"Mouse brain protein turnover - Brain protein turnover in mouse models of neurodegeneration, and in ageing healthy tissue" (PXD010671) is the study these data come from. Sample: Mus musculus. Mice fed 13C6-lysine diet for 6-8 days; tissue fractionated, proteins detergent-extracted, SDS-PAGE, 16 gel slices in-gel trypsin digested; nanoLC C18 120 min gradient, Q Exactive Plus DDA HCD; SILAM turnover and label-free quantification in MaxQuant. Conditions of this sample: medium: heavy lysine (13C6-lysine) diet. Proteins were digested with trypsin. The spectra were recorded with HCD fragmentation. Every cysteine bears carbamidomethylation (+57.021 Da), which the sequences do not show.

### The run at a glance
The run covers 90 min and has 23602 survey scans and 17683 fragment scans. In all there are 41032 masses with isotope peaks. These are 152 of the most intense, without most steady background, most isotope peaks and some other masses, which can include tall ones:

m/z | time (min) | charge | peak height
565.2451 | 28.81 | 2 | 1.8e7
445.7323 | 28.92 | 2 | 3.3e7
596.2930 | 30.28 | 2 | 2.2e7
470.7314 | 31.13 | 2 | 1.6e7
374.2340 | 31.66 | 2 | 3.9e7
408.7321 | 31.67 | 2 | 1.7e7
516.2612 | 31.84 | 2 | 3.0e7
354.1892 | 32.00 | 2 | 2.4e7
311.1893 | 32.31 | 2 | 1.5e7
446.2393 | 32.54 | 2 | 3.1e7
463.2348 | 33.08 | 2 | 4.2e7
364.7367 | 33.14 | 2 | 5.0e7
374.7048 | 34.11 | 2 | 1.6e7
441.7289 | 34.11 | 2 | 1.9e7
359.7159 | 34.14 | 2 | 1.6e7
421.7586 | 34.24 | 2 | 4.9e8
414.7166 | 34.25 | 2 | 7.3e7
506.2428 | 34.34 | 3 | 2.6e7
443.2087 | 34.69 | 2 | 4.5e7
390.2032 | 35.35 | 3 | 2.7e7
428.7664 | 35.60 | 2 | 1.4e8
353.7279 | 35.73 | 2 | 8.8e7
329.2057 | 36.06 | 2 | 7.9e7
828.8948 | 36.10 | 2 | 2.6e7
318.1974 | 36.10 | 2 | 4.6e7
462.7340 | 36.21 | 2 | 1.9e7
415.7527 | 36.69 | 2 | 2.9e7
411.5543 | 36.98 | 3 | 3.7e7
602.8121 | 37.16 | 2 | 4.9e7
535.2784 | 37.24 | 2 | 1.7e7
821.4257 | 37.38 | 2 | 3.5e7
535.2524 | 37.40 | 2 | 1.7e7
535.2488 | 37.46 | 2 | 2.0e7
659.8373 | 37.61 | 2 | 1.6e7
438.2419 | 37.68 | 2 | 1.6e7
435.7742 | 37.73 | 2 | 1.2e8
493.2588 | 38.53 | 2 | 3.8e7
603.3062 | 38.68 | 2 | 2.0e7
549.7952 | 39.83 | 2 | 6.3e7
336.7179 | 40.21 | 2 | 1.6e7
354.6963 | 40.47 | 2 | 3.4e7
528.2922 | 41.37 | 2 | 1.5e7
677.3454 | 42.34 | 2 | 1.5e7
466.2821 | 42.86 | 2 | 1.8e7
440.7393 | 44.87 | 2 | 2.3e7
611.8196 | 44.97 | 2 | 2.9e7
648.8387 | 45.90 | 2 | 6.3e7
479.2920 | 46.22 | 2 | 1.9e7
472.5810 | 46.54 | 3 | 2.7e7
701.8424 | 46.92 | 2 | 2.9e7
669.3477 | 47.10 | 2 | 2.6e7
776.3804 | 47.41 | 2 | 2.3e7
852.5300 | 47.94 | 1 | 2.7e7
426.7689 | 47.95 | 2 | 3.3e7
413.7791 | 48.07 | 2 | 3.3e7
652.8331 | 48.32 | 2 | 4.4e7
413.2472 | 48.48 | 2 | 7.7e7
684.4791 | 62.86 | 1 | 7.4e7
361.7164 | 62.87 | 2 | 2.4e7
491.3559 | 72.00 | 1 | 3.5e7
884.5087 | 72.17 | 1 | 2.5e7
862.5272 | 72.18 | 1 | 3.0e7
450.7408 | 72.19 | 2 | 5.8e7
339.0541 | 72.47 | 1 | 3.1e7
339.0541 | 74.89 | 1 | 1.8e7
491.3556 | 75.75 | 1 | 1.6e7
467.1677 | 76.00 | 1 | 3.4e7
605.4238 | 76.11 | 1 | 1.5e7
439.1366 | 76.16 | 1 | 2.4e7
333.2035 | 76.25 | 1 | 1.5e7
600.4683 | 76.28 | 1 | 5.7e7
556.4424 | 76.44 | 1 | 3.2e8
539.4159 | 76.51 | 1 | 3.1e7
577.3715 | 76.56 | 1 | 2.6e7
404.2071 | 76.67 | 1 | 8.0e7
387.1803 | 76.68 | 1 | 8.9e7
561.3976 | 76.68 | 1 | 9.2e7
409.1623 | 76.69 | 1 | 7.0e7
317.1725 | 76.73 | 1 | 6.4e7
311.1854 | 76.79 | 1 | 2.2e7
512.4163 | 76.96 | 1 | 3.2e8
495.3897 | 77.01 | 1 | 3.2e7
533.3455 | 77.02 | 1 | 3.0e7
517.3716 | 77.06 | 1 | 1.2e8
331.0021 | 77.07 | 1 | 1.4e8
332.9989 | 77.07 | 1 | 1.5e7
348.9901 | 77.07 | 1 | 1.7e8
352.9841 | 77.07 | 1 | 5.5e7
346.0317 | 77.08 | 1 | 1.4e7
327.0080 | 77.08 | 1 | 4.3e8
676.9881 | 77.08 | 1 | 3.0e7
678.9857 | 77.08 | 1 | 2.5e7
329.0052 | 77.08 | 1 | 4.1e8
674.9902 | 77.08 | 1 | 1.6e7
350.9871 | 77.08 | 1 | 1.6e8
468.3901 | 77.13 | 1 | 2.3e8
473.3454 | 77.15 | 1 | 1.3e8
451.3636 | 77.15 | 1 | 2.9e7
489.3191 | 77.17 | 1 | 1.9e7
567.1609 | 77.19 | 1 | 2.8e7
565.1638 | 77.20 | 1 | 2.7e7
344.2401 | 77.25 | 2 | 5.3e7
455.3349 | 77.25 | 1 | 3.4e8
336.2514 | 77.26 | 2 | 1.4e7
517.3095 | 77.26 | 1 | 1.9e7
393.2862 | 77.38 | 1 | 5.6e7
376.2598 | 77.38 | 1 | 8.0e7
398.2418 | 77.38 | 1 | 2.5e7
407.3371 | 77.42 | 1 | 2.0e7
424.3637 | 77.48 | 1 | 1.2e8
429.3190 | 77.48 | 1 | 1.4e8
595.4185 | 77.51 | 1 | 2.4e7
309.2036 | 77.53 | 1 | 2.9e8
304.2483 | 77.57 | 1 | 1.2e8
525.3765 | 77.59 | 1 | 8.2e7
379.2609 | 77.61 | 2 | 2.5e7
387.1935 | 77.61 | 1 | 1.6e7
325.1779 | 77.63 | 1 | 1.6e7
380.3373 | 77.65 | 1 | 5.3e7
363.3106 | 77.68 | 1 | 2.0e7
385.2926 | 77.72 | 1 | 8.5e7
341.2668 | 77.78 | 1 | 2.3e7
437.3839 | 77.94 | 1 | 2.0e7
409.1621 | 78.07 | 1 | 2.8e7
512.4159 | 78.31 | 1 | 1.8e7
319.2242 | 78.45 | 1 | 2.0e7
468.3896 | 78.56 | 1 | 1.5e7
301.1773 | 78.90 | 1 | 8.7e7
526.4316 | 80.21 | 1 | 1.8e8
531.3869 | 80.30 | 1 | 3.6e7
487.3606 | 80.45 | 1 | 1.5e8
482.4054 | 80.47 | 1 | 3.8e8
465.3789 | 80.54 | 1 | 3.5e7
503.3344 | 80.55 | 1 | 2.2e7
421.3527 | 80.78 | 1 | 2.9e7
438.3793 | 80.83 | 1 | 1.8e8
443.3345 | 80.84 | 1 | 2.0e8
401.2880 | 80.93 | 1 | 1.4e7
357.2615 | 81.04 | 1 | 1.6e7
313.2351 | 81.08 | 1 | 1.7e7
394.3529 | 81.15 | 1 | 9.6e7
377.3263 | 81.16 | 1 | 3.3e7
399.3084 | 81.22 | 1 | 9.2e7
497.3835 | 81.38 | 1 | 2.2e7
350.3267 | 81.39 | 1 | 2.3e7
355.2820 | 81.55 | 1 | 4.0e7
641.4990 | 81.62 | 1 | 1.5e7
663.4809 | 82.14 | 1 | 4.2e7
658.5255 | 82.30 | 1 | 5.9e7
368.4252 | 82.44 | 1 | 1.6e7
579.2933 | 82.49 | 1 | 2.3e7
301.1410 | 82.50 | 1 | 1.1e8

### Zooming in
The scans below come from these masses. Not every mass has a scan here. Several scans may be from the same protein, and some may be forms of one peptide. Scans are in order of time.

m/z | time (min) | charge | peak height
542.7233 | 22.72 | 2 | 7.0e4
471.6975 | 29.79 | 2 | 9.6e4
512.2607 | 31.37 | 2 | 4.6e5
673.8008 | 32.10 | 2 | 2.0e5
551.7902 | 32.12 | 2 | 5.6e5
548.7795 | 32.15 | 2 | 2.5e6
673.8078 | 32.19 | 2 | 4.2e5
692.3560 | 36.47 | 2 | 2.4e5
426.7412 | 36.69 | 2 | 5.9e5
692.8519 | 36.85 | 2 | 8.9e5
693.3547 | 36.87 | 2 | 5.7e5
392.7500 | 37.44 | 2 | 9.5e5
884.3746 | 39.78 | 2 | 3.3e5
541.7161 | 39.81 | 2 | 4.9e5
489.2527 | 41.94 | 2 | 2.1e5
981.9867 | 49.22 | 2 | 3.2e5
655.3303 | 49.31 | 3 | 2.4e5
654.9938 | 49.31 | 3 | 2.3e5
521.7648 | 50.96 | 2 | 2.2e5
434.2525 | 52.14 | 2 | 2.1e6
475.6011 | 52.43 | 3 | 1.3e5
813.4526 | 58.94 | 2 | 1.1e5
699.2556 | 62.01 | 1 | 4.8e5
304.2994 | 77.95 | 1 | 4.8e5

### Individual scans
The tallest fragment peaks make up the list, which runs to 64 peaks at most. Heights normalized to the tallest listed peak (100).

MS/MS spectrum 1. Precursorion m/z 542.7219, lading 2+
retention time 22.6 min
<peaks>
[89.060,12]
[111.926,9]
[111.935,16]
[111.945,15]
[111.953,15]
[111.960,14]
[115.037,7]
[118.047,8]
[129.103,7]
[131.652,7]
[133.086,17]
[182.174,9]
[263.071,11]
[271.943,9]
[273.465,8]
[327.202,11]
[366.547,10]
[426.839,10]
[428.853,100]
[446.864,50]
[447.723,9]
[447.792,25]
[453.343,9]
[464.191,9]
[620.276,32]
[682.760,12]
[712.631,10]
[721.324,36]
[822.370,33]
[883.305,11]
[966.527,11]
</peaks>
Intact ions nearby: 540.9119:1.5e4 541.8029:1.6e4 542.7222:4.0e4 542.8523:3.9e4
Peak annotations: 464.191 = y3; 620.276 = y5; 721.324 = y6; 822.370 = y7; 263.071 = b2
Match: M[Oxidation]DTTGVECR, 0.99

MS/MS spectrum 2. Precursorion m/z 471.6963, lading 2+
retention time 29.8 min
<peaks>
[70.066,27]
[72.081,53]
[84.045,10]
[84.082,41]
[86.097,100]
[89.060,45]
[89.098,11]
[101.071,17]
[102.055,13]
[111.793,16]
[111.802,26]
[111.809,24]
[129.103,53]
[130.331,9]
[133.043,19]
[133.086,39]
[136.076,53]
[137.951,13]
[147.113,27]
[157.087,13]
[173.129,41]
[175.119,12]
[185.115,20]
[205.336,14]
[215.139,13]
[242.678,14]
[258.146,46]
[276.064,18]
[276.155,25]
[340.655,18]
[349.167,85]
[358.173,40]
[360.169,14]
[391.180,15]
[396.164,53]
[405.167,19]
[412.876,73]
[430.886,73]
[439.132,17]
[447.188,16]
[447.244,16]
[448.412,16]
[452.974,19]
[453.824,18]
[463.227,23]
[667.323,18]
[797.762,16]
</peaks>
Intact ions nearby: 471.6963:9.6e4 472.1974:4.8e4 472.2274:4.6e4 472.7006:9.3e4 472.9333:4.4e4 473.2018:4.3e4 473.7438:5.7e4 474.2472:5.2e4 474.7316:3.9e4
Peak annotations: 147.113 = y1; 276.155 = y2; 391.180 = y3; 667.323 = y5; 276.064 = b2; 439.132 = b3; 129.103 = y1-H2O; 258.146 = y2-H2O; 133.043 = a1; 84.045 = immonium E-H2O; 84.082 = immonium K-NH3; 86.097 = immonium L/I; 102.055 = immonium E; 136.076 = immonium Y
Match: CDYLDEK, 0.95

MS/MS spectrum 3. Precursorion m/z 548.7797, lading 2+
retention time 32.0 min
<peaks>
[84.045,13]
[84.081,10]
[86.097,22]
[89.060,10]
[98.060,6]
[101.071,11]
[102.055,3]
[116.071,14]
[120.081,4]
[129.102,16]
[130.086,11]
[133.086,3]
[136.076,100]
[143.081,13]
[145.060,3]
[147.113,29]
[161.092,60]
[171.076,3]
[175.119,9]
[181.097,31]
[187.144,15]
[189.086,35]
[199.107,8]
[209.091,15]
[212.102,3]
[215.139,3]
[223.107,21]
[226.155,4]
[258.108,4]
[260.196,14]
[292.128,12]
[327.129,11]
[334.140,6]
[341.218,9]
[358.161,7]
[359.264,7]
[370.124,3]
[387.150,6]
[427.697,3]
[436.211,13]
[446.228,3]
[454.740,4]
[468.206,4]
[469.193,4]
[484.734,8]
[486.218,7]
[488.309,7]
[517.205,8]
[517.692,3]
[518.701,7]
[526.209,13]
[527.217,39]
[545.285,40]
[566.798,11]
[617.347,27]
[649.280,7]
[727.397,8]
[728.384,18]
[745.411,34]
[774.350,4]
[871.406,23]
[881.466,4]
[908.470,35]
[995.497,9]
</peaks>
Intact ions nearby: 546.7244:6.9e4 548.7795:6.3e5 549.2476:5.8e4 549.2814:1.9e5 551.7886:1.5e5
Peak annotations: 147.113 = y1; 260.196 = y2; 359.264 = y3; 488.309 = y4; 617.347 = y5; 745.411 = y6; 908.470 = y7; 454.740 = y7++; 995.497 = y8; 189.086 = b2; 129.102 = y1-H2O; 130.086 = y1-NH3; 727.397 = y6-H2O; 728.384 = y6-NH3; 446.228 = y7-NH3++; 171.076 = b2-H2O; 334.140 = b3-H2O; 161.092 = a2; 258.108 = internal-QE; 292.128 = internal-YQ; 358.161 = internal-EEV; 387.150 = internal-QEE; 486.218 = internal-QEEV; 84.045 = immonium E-H2O; 84.081 = immonium K-NH3; 86.097 = immonium L/I; 101.071 = immonium Q; 102.055 = immonium E; 136.076 = immonium Y
Match: TSYQEEVIK, 0.99

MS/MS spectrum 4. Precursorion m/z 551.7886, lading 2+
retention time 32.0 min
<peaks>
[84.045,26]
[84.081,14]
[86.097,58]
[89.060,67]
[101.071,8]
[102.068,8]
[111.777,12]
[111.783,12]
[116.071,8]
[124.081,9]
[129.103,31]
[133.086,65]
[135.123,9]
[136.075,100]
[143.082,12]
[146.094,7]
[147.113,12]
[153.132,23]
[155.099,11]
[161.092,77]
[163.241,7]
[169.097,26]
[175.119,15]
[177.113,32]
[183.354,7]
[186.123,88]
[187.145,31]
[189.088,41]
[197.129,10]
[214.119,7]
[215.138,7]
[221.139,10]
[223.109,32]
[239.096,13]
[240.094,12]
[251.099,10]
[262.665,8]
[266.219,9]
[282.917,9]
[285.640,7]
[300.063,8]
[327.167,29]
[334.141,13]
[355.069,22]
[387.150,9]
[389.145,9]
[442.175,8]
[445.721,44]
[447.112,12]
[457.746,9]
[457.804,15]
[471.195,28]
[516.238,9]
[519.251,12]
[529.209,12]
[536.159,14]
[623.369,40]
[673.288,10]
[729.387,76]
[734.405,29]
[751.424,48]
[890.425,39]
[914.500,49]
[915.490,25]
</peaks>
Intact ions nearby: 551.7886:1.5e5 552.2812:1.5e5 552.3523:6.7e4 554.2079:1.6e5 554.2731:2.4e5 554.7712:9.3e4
Compared with scan 3, this peptide measures about 6.02 Da heavier. Shared peaks include that scan's b2. Moved by the same mass: scan 3's y1 to 153.132, y2 to 266.219, y5 to 623.369, y6 to 751.424, y7 to 914.500.
Peak annotations: 153.132 = y1; 266.219 = y2; 623.369 = y5; 751.424 = y6; 914.500 = y7; 457.746 = y7++; 189.088 = b2; 135.123 = y1-H2O; 734.405 = y6-NH3; 334.141 = b3-H2O; 161.092 = a2; 387.150 = internal-QEE; 84.045 = immonium E-H2O; 86.097 = immonium L/I; 101.071 = immonium Q; 136.075 = immonium Y
Match: TSYQEEVIK[Label:13C(6)], 0.99

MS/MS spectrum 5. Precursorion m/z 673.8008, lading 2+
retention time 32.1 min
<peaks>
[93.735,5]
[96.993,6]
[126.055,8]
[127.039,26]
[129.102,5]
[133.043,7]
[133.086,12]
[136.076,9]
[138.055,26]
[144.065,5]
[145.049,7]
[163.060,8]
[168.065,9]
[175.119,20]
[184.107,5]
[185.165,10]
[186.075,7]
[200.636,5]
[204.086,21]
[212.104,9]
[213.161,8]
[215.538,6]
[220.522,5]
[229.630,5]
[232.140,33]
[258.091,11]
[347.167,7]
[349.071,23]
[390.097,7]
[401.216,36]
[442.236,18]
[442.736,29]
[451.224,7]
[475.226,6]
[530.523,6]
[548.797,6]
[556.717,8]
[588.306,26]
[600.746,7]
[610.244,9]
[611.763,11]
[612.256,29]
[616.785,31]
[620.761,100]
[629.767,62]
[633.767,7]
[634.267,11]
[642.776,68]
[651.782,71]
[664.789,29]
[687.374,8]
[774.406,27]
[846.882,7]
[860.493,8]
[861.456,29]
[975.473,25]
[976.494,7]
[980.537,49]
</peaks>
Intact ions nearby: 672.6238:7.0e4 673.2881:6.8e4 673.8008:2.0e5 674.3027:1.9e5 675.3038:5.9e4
Peak annotations: 175.119 = y1; 232.140 = y2; 347.167 = y3; 475.226 = y4; 588.306 = y5; 687.374 = y6; 774.406 = y7; 861.456 = y8; 975.473 = y9; 616.785 = y11++; 212.104 = b2; 184.107 = a2; 133.043 = immonium C(cam)
Match: NPCNSSVLQDGR, 0.90

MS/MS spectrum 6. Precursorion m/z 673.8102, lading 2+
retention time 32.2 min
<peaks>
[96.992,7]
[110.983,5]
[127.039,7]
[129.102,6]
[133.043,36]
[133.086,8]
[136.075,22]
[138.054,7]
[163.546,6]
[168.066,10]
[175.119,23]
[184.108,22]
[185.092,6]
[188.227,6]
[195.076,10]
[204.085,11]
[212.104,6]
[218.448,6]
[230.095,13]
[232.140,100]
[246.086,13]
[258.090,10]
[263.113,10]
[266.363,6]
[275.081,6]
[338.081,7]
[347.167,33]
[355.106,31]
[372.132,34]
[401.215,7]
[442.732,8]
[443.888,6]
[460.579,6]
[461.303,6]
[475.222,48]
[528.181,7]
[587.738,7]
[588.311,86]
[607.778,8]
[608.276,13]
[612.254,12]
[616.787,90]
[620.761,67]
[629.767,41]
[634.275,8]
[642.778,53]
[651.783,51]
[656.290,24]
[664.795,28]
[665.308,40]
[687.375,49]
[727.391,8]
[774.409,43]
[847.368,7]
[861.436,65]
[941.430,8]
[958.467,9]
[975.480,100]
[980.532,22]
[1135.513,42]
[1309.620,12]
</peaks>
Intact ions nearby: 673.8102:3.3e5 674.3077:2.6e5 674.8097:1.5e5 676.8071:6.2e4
The same precursor as scan 5 and at about the same time. Shared peaks include scan 5's y3, y4, y5, y6, y7, y8, y9 and y11++.
Peak annotations: 175.119 = y1; 232.140 = y2; 347.167 = y3; 475.222 = y4; 588.311 = y5; 687.375 = y6; 774.409 = y7; 861.436 = y8; 975.480 = y9; 1135.513 = y10; 616.787 = y11++; 212.104 = b2; 372.132 = b3; 958.467 = y9-NH3; 607.778 = y11-H2O++; 608.276 = y11-NH3++; 195.076 = b2-NH3; 355.106 = b3-NH3; 184.108 = a2; 664.795 = prec-H2O++; 230.095 = internal-PC-CO; 258.090 = internal-PC; 275.081 = internal-CN; 133.043 = immonium C(cam)
Match: NPCNSSVLQDGR, 0.99

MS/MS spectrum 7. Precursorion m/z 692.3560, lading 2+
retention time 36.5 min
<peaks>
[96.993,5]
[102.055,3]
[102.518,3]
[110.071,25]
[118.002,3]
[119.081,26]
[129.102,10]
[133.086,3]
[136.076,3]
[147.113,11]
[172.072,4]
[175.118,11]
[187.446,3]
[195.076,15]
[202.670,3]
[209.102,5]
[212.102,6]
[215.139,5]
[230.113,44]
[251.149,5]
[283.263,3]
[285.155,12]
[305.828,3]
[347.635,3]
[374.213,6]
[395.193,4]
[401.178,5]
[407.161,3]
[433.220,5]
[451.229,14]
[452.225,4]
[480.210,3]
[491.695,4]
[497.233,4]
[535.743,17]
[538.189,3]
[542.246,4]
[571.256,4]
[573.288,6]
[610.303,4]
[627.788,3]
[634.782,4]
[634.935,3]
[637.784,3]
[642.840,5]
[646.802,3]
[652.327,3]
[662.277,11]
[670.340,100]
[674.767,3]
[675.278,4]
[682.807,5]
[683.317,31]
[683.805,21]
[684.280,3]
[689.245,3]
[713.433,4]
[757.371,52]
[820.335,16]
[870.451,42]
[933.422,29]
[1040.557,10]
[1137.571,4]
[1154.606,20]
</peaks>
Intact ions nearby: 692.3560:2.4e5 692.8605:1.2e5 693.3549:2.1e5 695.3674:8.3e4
Peak annotations: 147.113 = y1; 573.288 = y5; 670.340 = y6; 757.371 = y7; 870.451 = y8; 1040.557 = y10; 1154.606 = y11; 230.113 = b2; 401.178 = b4; 129.102 = y1-H2O; 652.327 = y6-H2O; 1137.571 = y11-NH3; 212.102 = b2-H2O; 497.233 = b5-NH3; 172.072 = internal-NG; 285.155 = internal-NGL; 395.193 = internal-PPAE; 102.055 = immonium E
Match: TQNGLLSPPAEEK, 0.99

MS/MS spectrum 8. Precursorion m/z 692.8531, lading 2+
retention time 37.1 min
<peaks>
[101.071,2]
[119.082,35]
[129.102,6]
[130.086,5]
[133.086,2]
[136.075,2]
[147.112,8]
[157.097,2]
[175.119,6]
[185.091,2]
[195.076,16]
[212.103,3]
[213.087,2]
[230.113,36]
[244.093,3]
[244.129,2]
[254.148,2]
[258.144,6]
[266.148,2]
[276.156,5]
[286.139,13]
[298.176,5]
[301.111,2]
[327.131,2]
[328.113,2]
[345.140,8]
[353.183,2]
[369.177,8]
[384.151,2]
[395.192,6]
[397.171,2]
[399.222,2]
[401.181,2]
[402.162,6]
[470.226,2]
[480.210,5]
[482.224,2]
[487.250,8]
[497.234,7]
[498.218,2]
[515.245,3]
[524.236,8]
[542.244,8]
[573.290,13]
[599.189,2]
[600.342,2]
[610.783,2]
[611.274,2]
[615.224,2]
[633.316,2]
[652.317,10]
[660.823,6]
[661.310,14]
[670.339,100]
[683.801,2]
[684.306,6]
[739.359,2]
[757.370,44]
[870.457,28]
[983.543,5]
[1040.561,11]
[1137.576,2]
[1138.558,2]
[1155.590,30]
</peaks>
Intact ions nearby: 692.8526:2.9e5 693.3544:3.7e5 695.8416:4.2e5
Relative to scan 7, this peptide measures about 0.99 Da heavier. Recurring here: that scan's b2, y1, y5, y6, y7, y8 and y10. Moved by the same mass: that scan's b4 to 402.162, y11 to 1155.590.
Peak annotations: 147.112 = y1; 276.156 = y2; 573.290 = y5; 670.339 = y6; 757.370 = y7; 870.457 = y8; 983.543 = y9; 1040.561 = y10; 1155.590 = y11; 230.113 = b2; 345.140 = b3; 402.162 = b4; 515.245 = b5; 129.102 = y1-H2O; 130.086 = y1-NH3; 258.144 = y2-H2O; 739.359 = y7-H2O; 1137.576 = y11-H2O; 1138.558 = y11-NH3; 633.316 = y12-H2O++; 212.103 = b2-H2O; 213.087 = b2-NH3; 327.131 = b3-H2O; 328.113 = b3-NH3; 384.151 = b4-H2O; 497.234 = b5-H2O; 498.218 = b5-NH3; 487.250 = a5; 157.097 = internal-SP-CO; 185.091 = internal-SP; 244.093 = internal-QN[Deamidated]; 266.148 = internal-PPA; 286.139 = internal-N[Deamidated]GL; 298.176 = internal-LSP; 353.183 = internal-SPPA; 395.192 = internal-PPAE; 399.222 = internal-N[Deamidated]GLL; 524.236 = internal-PPAEE; 101.071 = immonium Q
Match: TQN[Deamidated]GLLSPPAEEK, 0.99

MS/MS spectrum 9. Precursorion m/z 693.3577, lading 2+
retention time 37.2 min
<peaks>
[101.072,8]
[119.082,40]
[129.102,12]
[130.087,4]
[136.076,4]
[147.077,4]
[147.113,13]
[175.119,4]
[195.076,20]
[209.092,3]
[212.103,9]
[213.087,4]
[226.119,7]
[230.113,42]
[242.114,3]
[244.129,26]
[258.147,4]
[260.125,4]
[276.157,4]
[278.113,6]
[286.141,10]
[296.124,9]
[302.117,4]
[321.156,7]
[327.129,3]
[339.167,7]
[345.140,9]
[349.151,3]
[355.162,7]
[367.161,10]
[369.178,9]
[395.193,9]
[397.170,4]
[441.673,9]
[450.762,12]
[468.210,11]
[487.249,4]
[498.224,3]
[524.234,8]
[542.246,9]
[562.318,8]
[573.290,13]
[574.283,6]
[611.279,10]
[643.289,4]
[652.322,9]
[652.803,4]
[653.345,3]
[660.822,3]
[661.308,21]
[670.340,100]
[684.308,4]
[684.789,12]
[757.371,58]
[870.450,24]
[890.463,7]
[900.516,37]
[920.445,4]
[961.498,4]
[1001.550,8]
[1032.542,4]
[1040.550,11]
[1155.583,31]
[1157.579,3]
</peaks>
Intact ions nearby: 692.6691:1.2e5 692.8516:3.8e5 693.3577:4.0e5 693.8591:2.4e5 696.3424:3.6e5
Peak annotations: 147.113 = y1; 276.157 = y2; 573.290 = y5; 670.340 = y6; 757.371 = y7; 870.450 = y8; 1040.550 = y10; 1155.583 = y11; 230.113 = b2; 345.140 = b3; 129.102 = y1-H2O; 130.087 = y1-NH3; 258.147 = y2-H2O; 652.322 = y6-H2O; 212.103 = b2-H2O; 213.087 = b2-NH3; 327.129 = b3-H2O; 498.224 = b5-NH3; 286.141 = internal-N[Deamidated]GL; 395.193 = internal-PPAE; 524.234 = internal-PPAEE; 101.072 = immonium Q
Match: TQN[Deamidated]GLLSPPAEEK isolated at M+1, 0.90

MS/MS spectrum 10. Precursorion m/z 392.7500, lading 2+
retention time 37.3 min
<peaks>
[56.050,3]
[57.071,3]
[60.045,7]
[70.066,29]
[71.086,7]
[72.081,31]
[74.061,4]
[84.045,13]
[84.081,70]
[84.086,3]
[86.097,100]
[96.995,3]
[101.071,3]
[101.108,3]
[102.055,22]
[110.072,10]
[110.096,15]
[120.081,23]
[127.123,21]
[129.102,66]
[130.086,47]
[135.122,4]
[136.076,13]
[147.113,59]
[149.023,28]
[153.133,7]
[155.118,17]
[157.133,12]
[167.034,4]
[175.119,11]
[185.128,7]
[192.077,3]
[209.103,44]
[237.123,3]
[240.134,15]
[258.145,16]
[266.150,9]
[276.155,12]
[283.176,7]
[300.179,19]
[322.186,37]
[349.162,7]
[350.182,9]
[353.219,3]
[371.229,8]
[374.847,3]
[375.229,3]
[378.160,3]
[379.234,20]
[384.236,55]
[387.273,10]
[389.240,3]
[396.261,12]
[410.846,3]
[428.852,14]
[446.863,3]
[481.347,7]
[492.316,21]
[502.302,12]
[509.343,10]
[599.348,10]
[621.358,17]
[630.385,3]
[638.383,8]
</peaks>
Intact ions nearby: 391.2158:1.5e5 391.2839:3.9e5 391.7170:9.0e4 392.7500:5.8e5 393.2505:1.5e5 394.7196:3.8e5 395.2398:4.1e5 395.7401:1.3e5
Peak annotations: 147.113 = y1; 258.145 = b3; 371.229 = b4; 638.383 = b7; 129.102 = y1-H2O; 130.086 = y1-NH3; 396.261 = y4-H2O; 240.134 = b3-H2O; 353.219 = b4-H2O; 74.061 = a1; 384.236 = prec-NH3++; 70.066 = immonium P; 72.081 = immonium V; 84.081 = immonium K-NH3; 86.097 = immonium L/I; 101.108 = immonium K
Match: TGVLAVPK, 0.35

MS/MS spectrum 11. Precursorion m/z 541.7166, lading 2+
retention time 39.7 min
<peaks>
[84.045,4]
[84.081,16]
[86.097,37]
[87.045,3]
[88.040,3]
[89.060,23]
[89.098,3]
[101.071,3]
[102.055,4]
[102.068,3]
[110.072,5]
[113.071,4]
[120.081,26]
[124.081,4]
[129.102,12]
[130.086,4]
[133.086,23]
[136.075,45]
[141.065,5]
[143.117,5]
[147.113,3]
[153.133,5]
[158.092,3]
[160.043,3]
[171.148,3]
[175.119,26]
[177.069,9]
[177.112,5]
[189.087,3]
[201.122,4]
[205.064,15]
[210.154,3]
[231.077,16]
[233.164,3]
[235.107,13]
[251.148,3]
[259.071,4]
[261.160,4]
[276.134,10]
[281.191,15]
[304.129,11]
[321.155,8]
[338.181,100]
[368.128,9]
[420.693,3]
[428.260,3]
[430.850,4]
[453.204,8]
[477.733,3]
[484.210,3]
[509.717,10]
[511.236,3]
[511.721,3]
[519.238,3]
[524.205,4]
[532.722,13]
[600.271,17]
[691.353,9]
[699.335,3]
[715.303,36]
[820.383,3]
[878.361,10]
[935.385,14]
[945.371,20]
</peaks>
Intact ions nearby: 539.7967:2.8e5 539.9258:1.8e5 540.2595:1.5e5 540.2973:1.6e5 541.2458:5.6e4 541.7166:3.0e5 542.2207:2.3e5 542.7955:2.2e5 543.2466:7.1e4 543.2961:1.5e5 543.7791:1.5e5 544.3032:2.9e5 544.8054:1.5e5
Peak annotations: 175.119 = y1; 338.181 = y2; 453.204 = y3; 600.271 = y4; 715.303 = y5; 878.361 = y6; 935.385 = y7; 205.064 = b2; 368.128 = b3; 158.092 = y1-NH3; 321.155 = y2-NH3; 141.065 = b2-CH4SO; 304.129 = b3-CH4SO; 177.069 = a2; 509.717 = prec-CH4SO++; 88.040 = immonium D; 120.081 = immonium F; 136.075 = immonium Y
Match: M[Oxidation]GYDFDYR, 0.99

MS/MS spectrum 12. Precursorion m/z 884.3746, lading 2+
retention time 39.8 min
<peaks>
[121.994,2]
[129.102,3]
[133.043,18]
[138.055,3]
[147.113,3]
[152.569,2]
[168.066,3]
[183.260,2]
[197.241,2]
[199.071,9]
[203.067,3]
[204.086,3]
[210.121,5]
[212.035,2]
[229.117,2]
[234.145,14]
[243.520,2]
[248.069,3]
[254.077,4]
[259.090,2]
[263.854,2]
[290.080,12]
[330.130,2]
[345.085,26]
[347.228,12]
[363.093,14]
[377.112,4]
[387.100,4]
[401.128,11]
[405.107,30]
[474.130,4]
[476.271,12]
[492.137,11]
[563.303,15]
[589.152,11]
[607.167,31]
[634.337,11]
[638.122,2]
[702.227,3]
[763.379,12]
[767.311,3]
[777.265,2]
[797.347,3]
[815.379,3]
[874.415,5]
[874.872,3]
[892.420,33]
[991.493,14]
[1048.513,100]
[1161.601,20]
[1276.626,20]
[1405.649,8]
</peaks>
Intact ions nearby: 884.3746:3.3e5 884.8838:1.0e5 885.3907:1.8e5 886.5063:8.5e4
Peak annotations: 147.113 = y1; 234.145 = y2; 347.228 = y3; 476.271 = y4; 563.303 = y5; 634.337 = y6; 763.379 = y7; 892.420 = y8; 991.493 = y9; 1048.513 = y10; 1161.601 = y11; 1276.626 = y12; 1405.649 = y13; 203.067 = b2; 363.093 = b3; 492.137 = b4; 607.167 = b5; 777.265 = b7; 129.102 = y1-H2O; 874.415 = y8-H2O; 345.085 = b3-H2O; 474.130 = b4-H2O; 589.152 = b5-H2O; 702.227 = b6-H2O; 229.117 = internal-DI; 248.069 = internal-SC; 259.090 = internal-EE; 290.080 = internal-CE; 330.130 = internal-EEA; 377.112 = internal-SCE; 405.107 = internal-CED; 133.043 = immonium C(cam)
Match: DSCEDIGVEEASELSK, 0.90

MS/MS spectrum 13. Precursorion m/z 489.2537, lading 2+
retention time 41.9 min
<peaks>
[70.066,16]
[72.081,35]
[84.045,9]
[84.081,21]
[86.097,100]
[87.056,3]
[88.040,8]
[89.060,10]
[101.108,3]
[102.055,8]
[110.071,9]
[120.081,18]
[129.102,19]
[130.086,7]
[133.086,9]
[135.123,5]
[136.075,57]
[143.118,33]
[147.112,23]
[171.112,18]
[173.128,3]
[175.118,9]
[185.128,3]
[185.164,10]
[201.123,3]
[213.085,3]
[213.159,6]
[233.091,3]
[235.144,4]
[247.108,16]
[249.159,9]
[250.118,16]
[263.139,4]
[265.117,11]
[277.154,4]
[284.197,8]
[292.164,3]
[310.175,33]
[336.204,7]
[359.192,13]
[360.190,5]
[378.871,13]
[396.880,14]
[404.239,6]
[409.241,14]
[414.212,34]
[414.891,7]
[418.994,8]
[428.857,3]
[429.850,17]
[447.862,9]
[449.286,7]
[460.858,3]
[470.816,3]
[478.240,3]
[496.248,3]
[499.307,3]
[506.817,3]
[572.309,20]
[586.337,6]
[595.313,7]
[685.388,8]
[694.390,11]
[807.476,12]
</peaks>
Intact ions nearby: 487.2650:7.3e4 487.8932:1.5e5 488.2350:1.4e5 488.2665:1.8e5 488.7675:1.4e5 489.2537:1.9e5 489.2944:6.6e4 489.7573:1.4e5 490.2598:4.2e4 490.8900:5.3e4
Peak annotations: 147.112 = y1; 310.175 = y2; 409.241 = y3; 572.309 = y4; 685.388 = y5; 129.102 = y1-H2O; 130.086 = y1-NH3; 292.164 = y2-H2O; 102.055 = a1; 265.117 = a2; 72.081 = immonium V; 84.045 = immonium E-H2O; 84.081 = immonium K-NH3; 86.097 = immonium L/I; 101.108 = immonium K; 136.075 = immonium Y
Match: EYLYVYK, 0.98

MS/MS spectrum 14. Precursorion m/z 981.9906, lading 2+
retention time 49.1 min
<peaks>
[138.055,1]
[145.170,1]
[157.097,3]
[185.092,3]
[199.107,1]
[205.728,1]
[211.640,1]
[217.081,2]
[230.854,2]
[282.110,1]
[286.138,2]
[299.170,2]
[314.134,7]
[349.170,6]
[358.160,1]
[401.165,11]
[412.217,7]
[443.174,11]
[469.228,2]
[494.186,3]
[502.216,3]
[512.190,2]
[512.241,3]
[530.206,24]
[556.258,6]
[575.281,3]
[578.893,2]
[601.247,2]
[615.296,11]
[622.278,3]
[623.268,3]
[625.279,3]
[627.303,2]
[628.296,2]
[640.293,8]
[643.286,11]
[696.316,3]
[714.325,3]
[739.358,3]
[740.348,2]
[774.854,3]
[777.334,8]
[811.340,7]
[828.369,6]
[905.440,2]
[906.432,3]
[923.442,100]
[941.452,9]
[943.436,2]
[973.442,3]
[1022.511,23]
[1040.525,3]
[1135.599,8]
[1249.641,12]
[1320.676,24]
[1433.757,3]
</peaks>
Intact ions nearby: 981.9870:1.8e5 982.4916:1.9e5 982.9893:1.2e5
Peak annotations: 349.170 = y3; 640.293 = y5; 739.358 = y6; 923.442 = y8; 1022.511 = y9; 1135.599 = y10; 1249.641 = y11; 1320.676 = y12; 1433.757 = y13; 185.092 = b2; 286.138 = b3; 401.165 = b4; 530.206 = b5; 643.286 = b6; 714.325 = b7; 828.369 = b8; 941.452 = b9; 1040.525 = b10; 622.278 = y5-H2O; 623.268 = y5-NH3; 905.440 = y8-H2O; 512.190 = b5-H2O; 625.279 = b6-H2O; 696.316 = b7-H2O; 811.340 = b8-NH3; 157.097 = a2; 502.216 = a5; 615.296 = a6; 199.107 = internal-PT; 217.081 = internal-TD; 299.170 = internal-IAN; 314.134 = internal-PTD; 358.160 = internal-DEI; 412.217 = internal-PSVQ; 443.174 = internal-PTDE; 494.186 = internal-QYSD; 556.258 = internal-PTDEI; 575.281 = internal-PSVQY
Match: SPTDEIANLVPSVQYSDK, 0.99

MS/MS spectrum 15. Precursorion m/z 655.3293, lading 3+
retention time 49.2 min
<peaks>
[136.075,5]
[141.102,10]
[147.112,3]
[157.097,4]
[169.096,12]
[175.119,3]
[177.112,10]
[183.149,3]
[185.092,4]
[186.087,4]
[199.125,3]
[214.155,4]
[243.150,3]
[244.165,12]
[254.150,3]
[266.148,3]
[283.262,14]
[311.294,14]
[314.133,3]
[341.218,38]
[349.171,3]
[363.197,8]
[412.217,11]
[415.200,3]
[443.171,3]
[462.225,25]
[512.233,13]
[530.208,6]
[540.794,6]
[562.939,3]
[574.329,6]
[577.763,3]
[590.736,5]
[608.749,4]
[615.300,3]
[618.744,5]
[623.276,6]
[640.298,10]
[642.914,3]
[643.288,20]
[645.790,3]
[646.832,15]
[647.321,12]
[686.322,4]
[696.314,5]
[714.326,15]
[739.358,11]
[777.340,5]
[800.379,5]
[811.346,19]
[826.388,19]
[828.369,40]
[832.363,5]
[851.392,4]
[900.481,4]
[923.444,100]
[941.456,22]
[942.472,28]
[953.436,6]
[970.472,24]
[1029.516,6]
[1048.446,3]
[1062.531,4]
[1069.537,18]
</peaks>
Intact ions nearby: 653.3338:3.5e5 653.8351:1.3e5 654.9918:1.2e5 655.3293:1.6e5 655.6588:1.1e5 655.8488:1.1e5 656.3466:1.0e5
Peak annotations: 147.112 = y1; 349.171 = y3; 512.233 = y4; 739.358 = y6; 826.388 = y7; 923.444 = y8; 462.225 = y8++; 185.092 = b2; 530.208 = b5; 643.288 = b6; 714.326 = b7; 828.369 = b8; 941.456 = b9; 696.314 = b7-H2O; 811.346 = b8-NH3; 157.097 = a2; 615.300 = a6; 800.379 = a8; 186.087 = internal-AN; 314.133 = internal-PTD; 412.217 = internal-PSVQ; 136.075 = immonium Y
Match: SPTDEIANLVPSVQYSDK isolated at M+1, 0.99

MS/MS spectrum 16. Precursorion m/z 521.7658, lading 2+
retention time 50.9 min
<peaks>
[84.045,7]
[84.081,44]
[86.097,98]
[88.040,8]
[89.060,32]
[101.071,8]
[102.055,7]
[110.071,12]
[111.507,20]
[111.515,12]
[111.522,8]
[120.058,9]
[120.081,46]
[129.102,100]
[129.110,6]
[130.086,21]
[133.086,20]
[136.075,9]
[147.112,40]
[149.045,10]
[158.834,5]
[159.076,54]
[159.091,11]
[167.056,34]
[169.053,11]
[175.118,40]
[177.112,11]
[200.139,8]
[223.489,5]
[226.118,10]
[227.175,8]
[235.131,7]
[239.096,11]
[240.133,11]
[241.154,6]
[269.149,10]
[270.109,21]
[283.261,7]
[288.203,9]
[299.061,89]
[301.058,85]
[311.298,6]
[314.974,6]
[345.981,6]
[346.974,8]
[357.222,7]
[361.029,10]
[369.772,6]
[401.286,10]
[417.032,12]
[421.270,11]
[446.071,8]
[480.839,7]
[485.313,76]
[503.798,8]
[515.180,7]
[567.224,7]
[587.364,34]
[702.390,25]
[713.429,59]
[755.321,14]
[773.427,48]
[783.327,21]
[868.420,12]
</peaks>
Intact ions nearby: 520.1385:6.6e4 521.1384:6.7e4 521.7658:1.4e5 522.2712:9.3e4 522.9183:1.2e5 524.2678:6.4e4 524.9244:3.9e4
Peak annotations: 175.118 = y1; 288.203 = y2; 401.286 = y3; 587.364 = y4; 702.390 = y5; 773.427 = y6; 270.109 = b2; 868.420 = b7; 84.045 = immonium Q-NH3; 86.097 = immonium L/I; 88.040 = immonium D; 101.071 = immonium Q; 159.091 = immonium W
Match: [Delta:H(2)C(2)]-DQADWLLR, 0.85

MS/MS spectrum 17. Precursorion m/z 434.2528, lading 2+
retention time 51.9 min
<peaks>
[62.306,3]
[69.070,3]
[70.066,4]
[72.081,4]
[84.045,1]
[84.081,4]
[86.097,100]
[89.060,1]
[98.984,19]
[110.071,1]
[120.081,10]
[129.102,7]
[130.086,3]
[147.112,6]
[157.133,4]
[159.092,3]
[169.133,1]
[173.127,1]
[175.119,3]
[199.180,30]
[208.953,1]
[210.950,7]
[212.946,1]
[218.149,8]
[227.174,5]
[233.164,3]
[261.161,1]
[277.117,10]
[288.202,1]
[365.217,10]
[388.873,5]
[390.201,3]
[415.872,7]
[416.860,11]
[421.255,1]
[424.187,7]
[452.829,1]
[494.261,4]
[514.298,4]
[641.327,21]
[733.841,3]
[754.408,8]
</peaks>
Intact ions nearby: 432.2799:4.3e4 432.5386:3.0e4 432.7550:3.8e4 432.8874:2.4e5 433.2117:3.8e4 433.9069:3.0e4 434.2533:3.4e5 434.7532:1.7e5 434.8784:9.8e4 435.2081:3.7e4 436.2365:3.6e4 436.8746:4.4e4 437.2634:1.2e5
Peak annotations: 147.112 = y1; 218.149 = y2; 365.217 = y3; 494.261 = y4; 641.327 = y5; 754.408 = y6; 227.174 = b2; 129.102 = y1-H2O; 130.086 = y1-NH3; 199.180 = a2; 233.164 = internal-LF-CO; 261.161 = internal-LF; 277.117 = internal-FE; 390.201 = internal-LFE; 424.187 = internal-FEF; 84.045 = immonium E-H2O; 84.081 = immonium K-NH3; 86.097 = immonium L/I; 120.081 = immonium F
Match: ILFEFAK, 0.99

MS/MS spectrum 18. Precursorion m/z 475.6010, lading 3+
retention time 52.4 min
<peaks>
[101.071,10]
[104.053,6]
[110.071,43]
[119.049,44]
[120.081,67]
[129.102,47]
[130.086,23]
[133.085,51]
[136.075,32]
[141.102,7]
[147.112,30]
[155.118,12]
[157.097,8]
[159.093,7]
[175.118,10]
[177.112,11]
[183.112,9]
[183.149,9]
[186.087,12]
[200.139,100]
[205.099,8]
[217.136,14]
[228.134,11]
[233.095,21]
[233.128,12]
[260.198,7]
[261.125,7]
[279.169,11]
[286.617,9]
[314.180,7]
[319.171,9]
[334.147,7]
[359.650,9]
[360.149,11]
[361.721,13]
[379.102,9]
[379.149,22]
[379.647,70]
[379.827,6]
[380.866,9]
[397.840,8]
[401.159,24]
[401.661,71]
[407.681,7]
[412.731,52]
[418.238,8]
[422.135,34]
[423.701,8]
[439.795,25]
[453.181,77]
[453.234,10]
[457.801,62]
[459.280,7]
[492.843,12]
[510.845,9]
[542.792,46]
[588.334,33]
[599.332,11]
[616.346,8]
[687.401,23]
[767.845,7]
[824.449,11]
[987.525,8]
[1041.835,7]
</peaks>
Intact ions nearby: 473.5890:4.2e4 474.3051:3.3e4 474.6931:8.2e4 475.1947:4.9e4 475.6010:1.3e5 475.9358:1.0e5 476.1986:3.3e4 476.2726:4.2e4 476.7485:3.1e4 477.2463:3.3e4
Peak annotations: 147.112 = y1; 260.198 = y2; 588.334 = y5; 687.401 = y6; 824.449 = y7; 412.731 = y7++; 987.525 = y8; 542.792 = y9++; 599.332 = y10++; 228.134 = b2; 129.102 = y1-H2O; 130.086 = y1-NH3; 200.139 = a2; 101.071 = immonium Q; 110.071 = immonium H; 136.075 = immonium Y
Match: NIIPYHVAEQLK, 0.99

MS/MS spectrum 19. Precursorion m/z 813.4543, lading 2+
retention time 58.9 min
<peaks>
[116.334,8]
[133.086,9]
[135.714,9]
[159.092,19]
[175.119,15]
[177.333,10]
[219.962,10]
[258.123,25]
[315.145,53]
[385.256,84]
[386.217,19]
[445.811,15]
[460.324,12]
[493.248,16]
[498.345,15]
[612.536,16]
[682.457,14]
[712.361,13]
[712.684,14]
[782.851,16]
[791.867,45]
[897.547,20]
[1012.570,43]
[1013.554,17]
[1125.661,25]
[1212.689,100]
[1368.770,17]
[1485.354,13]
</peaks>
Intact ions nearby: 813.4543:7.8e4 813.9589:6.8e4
Peak annotations: 175.119 = y1; 385.256 = y3; 498.345 = y4; 682.457 = y6; 897.547 = y8; 1012.570 = y9; 1125.661 = y10; 1212.689 = y11; 1368.770 = y13; 258.123 = b2; 315.145 = b3; 159.092 = immonium W
Match: WAGVSLDQSALLPLR, 0.99

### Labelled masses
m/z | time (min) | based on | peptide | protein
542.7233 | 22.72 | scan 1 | M[Oxidation]DTTGVECR | Adcy9
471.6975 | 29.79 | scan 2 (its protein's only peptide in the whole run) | CDYLDEK | Adcy3 (rests on one peptide)
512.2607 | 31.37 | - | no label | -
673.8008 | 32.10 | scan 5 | NPCNSSVLQDGR | Adcy9
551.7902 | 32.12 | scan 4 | TSYQEEVIK[Label:13C(6)] | Adcy9
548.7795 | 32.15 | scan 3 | TSYQEEVIK | Adcy9
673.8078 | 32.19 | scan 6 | NPCNSSVLQDGR | Adcy9
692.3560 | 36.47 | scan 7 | TQNGLLSPPAEEK | Adcy9
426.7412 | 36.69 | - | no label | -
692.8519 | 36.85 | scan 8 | TQN[Deamidated]GLLSPPAEEK | Adcy9
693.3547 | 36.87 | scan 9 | TQN[Deamidated]GLLSPPAEEK isolated at M+1 | Adcy9
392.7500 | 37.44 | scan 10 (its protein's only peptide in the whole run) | TGVLAVPK (only a guess) | Brip1, if the peptide is right (rests on one peptide)
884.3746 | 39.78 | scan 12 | DSCEDIGVEEASELSK | Adcy9
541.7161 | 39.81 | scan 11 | M[Oxidation]GYDFDYR | Adcy9
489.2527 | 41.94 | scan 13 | EYLYVYK | Trappc8
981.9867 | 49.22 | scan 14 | SPTDEIANLVPSVQYSDK | Adcy9
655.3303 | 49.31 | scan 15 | SPTDEIANLVPSVQYSDK isolated at M+1 | Adcy9
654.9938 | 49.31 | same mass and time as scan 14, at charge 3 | SPTDEIANLVPSVQYSDK | Adcy9
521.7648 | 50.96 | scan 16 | [Delta:H(2)C(2)]-DQADWLLR | Adcy9
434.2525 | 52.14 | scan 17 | ILFEFAK | Adcy9
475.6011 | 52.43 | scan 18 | NIIPYHVAEQLK | Adcy9
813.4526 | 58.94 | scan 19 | WAGVSLDQSALLPLR | Adcy9
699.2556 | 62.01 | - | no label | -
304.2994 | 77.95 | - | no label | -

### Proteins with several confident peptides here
- Scans 1, 3, 4, 5, 6, 7, 8, 9, 11, 12, 14, 15, 16, 17, 18 and 19: 11 peptides of Adenylate cyclase type 9 (Adcy9, P51830). These scans cover residues 672-684, 702-716, 765-773, 961-972, 1026-1045, 1137-1143, 1197-1205, 1219-1226, 1273-1290 and 1331-1346 of its 1353 residues.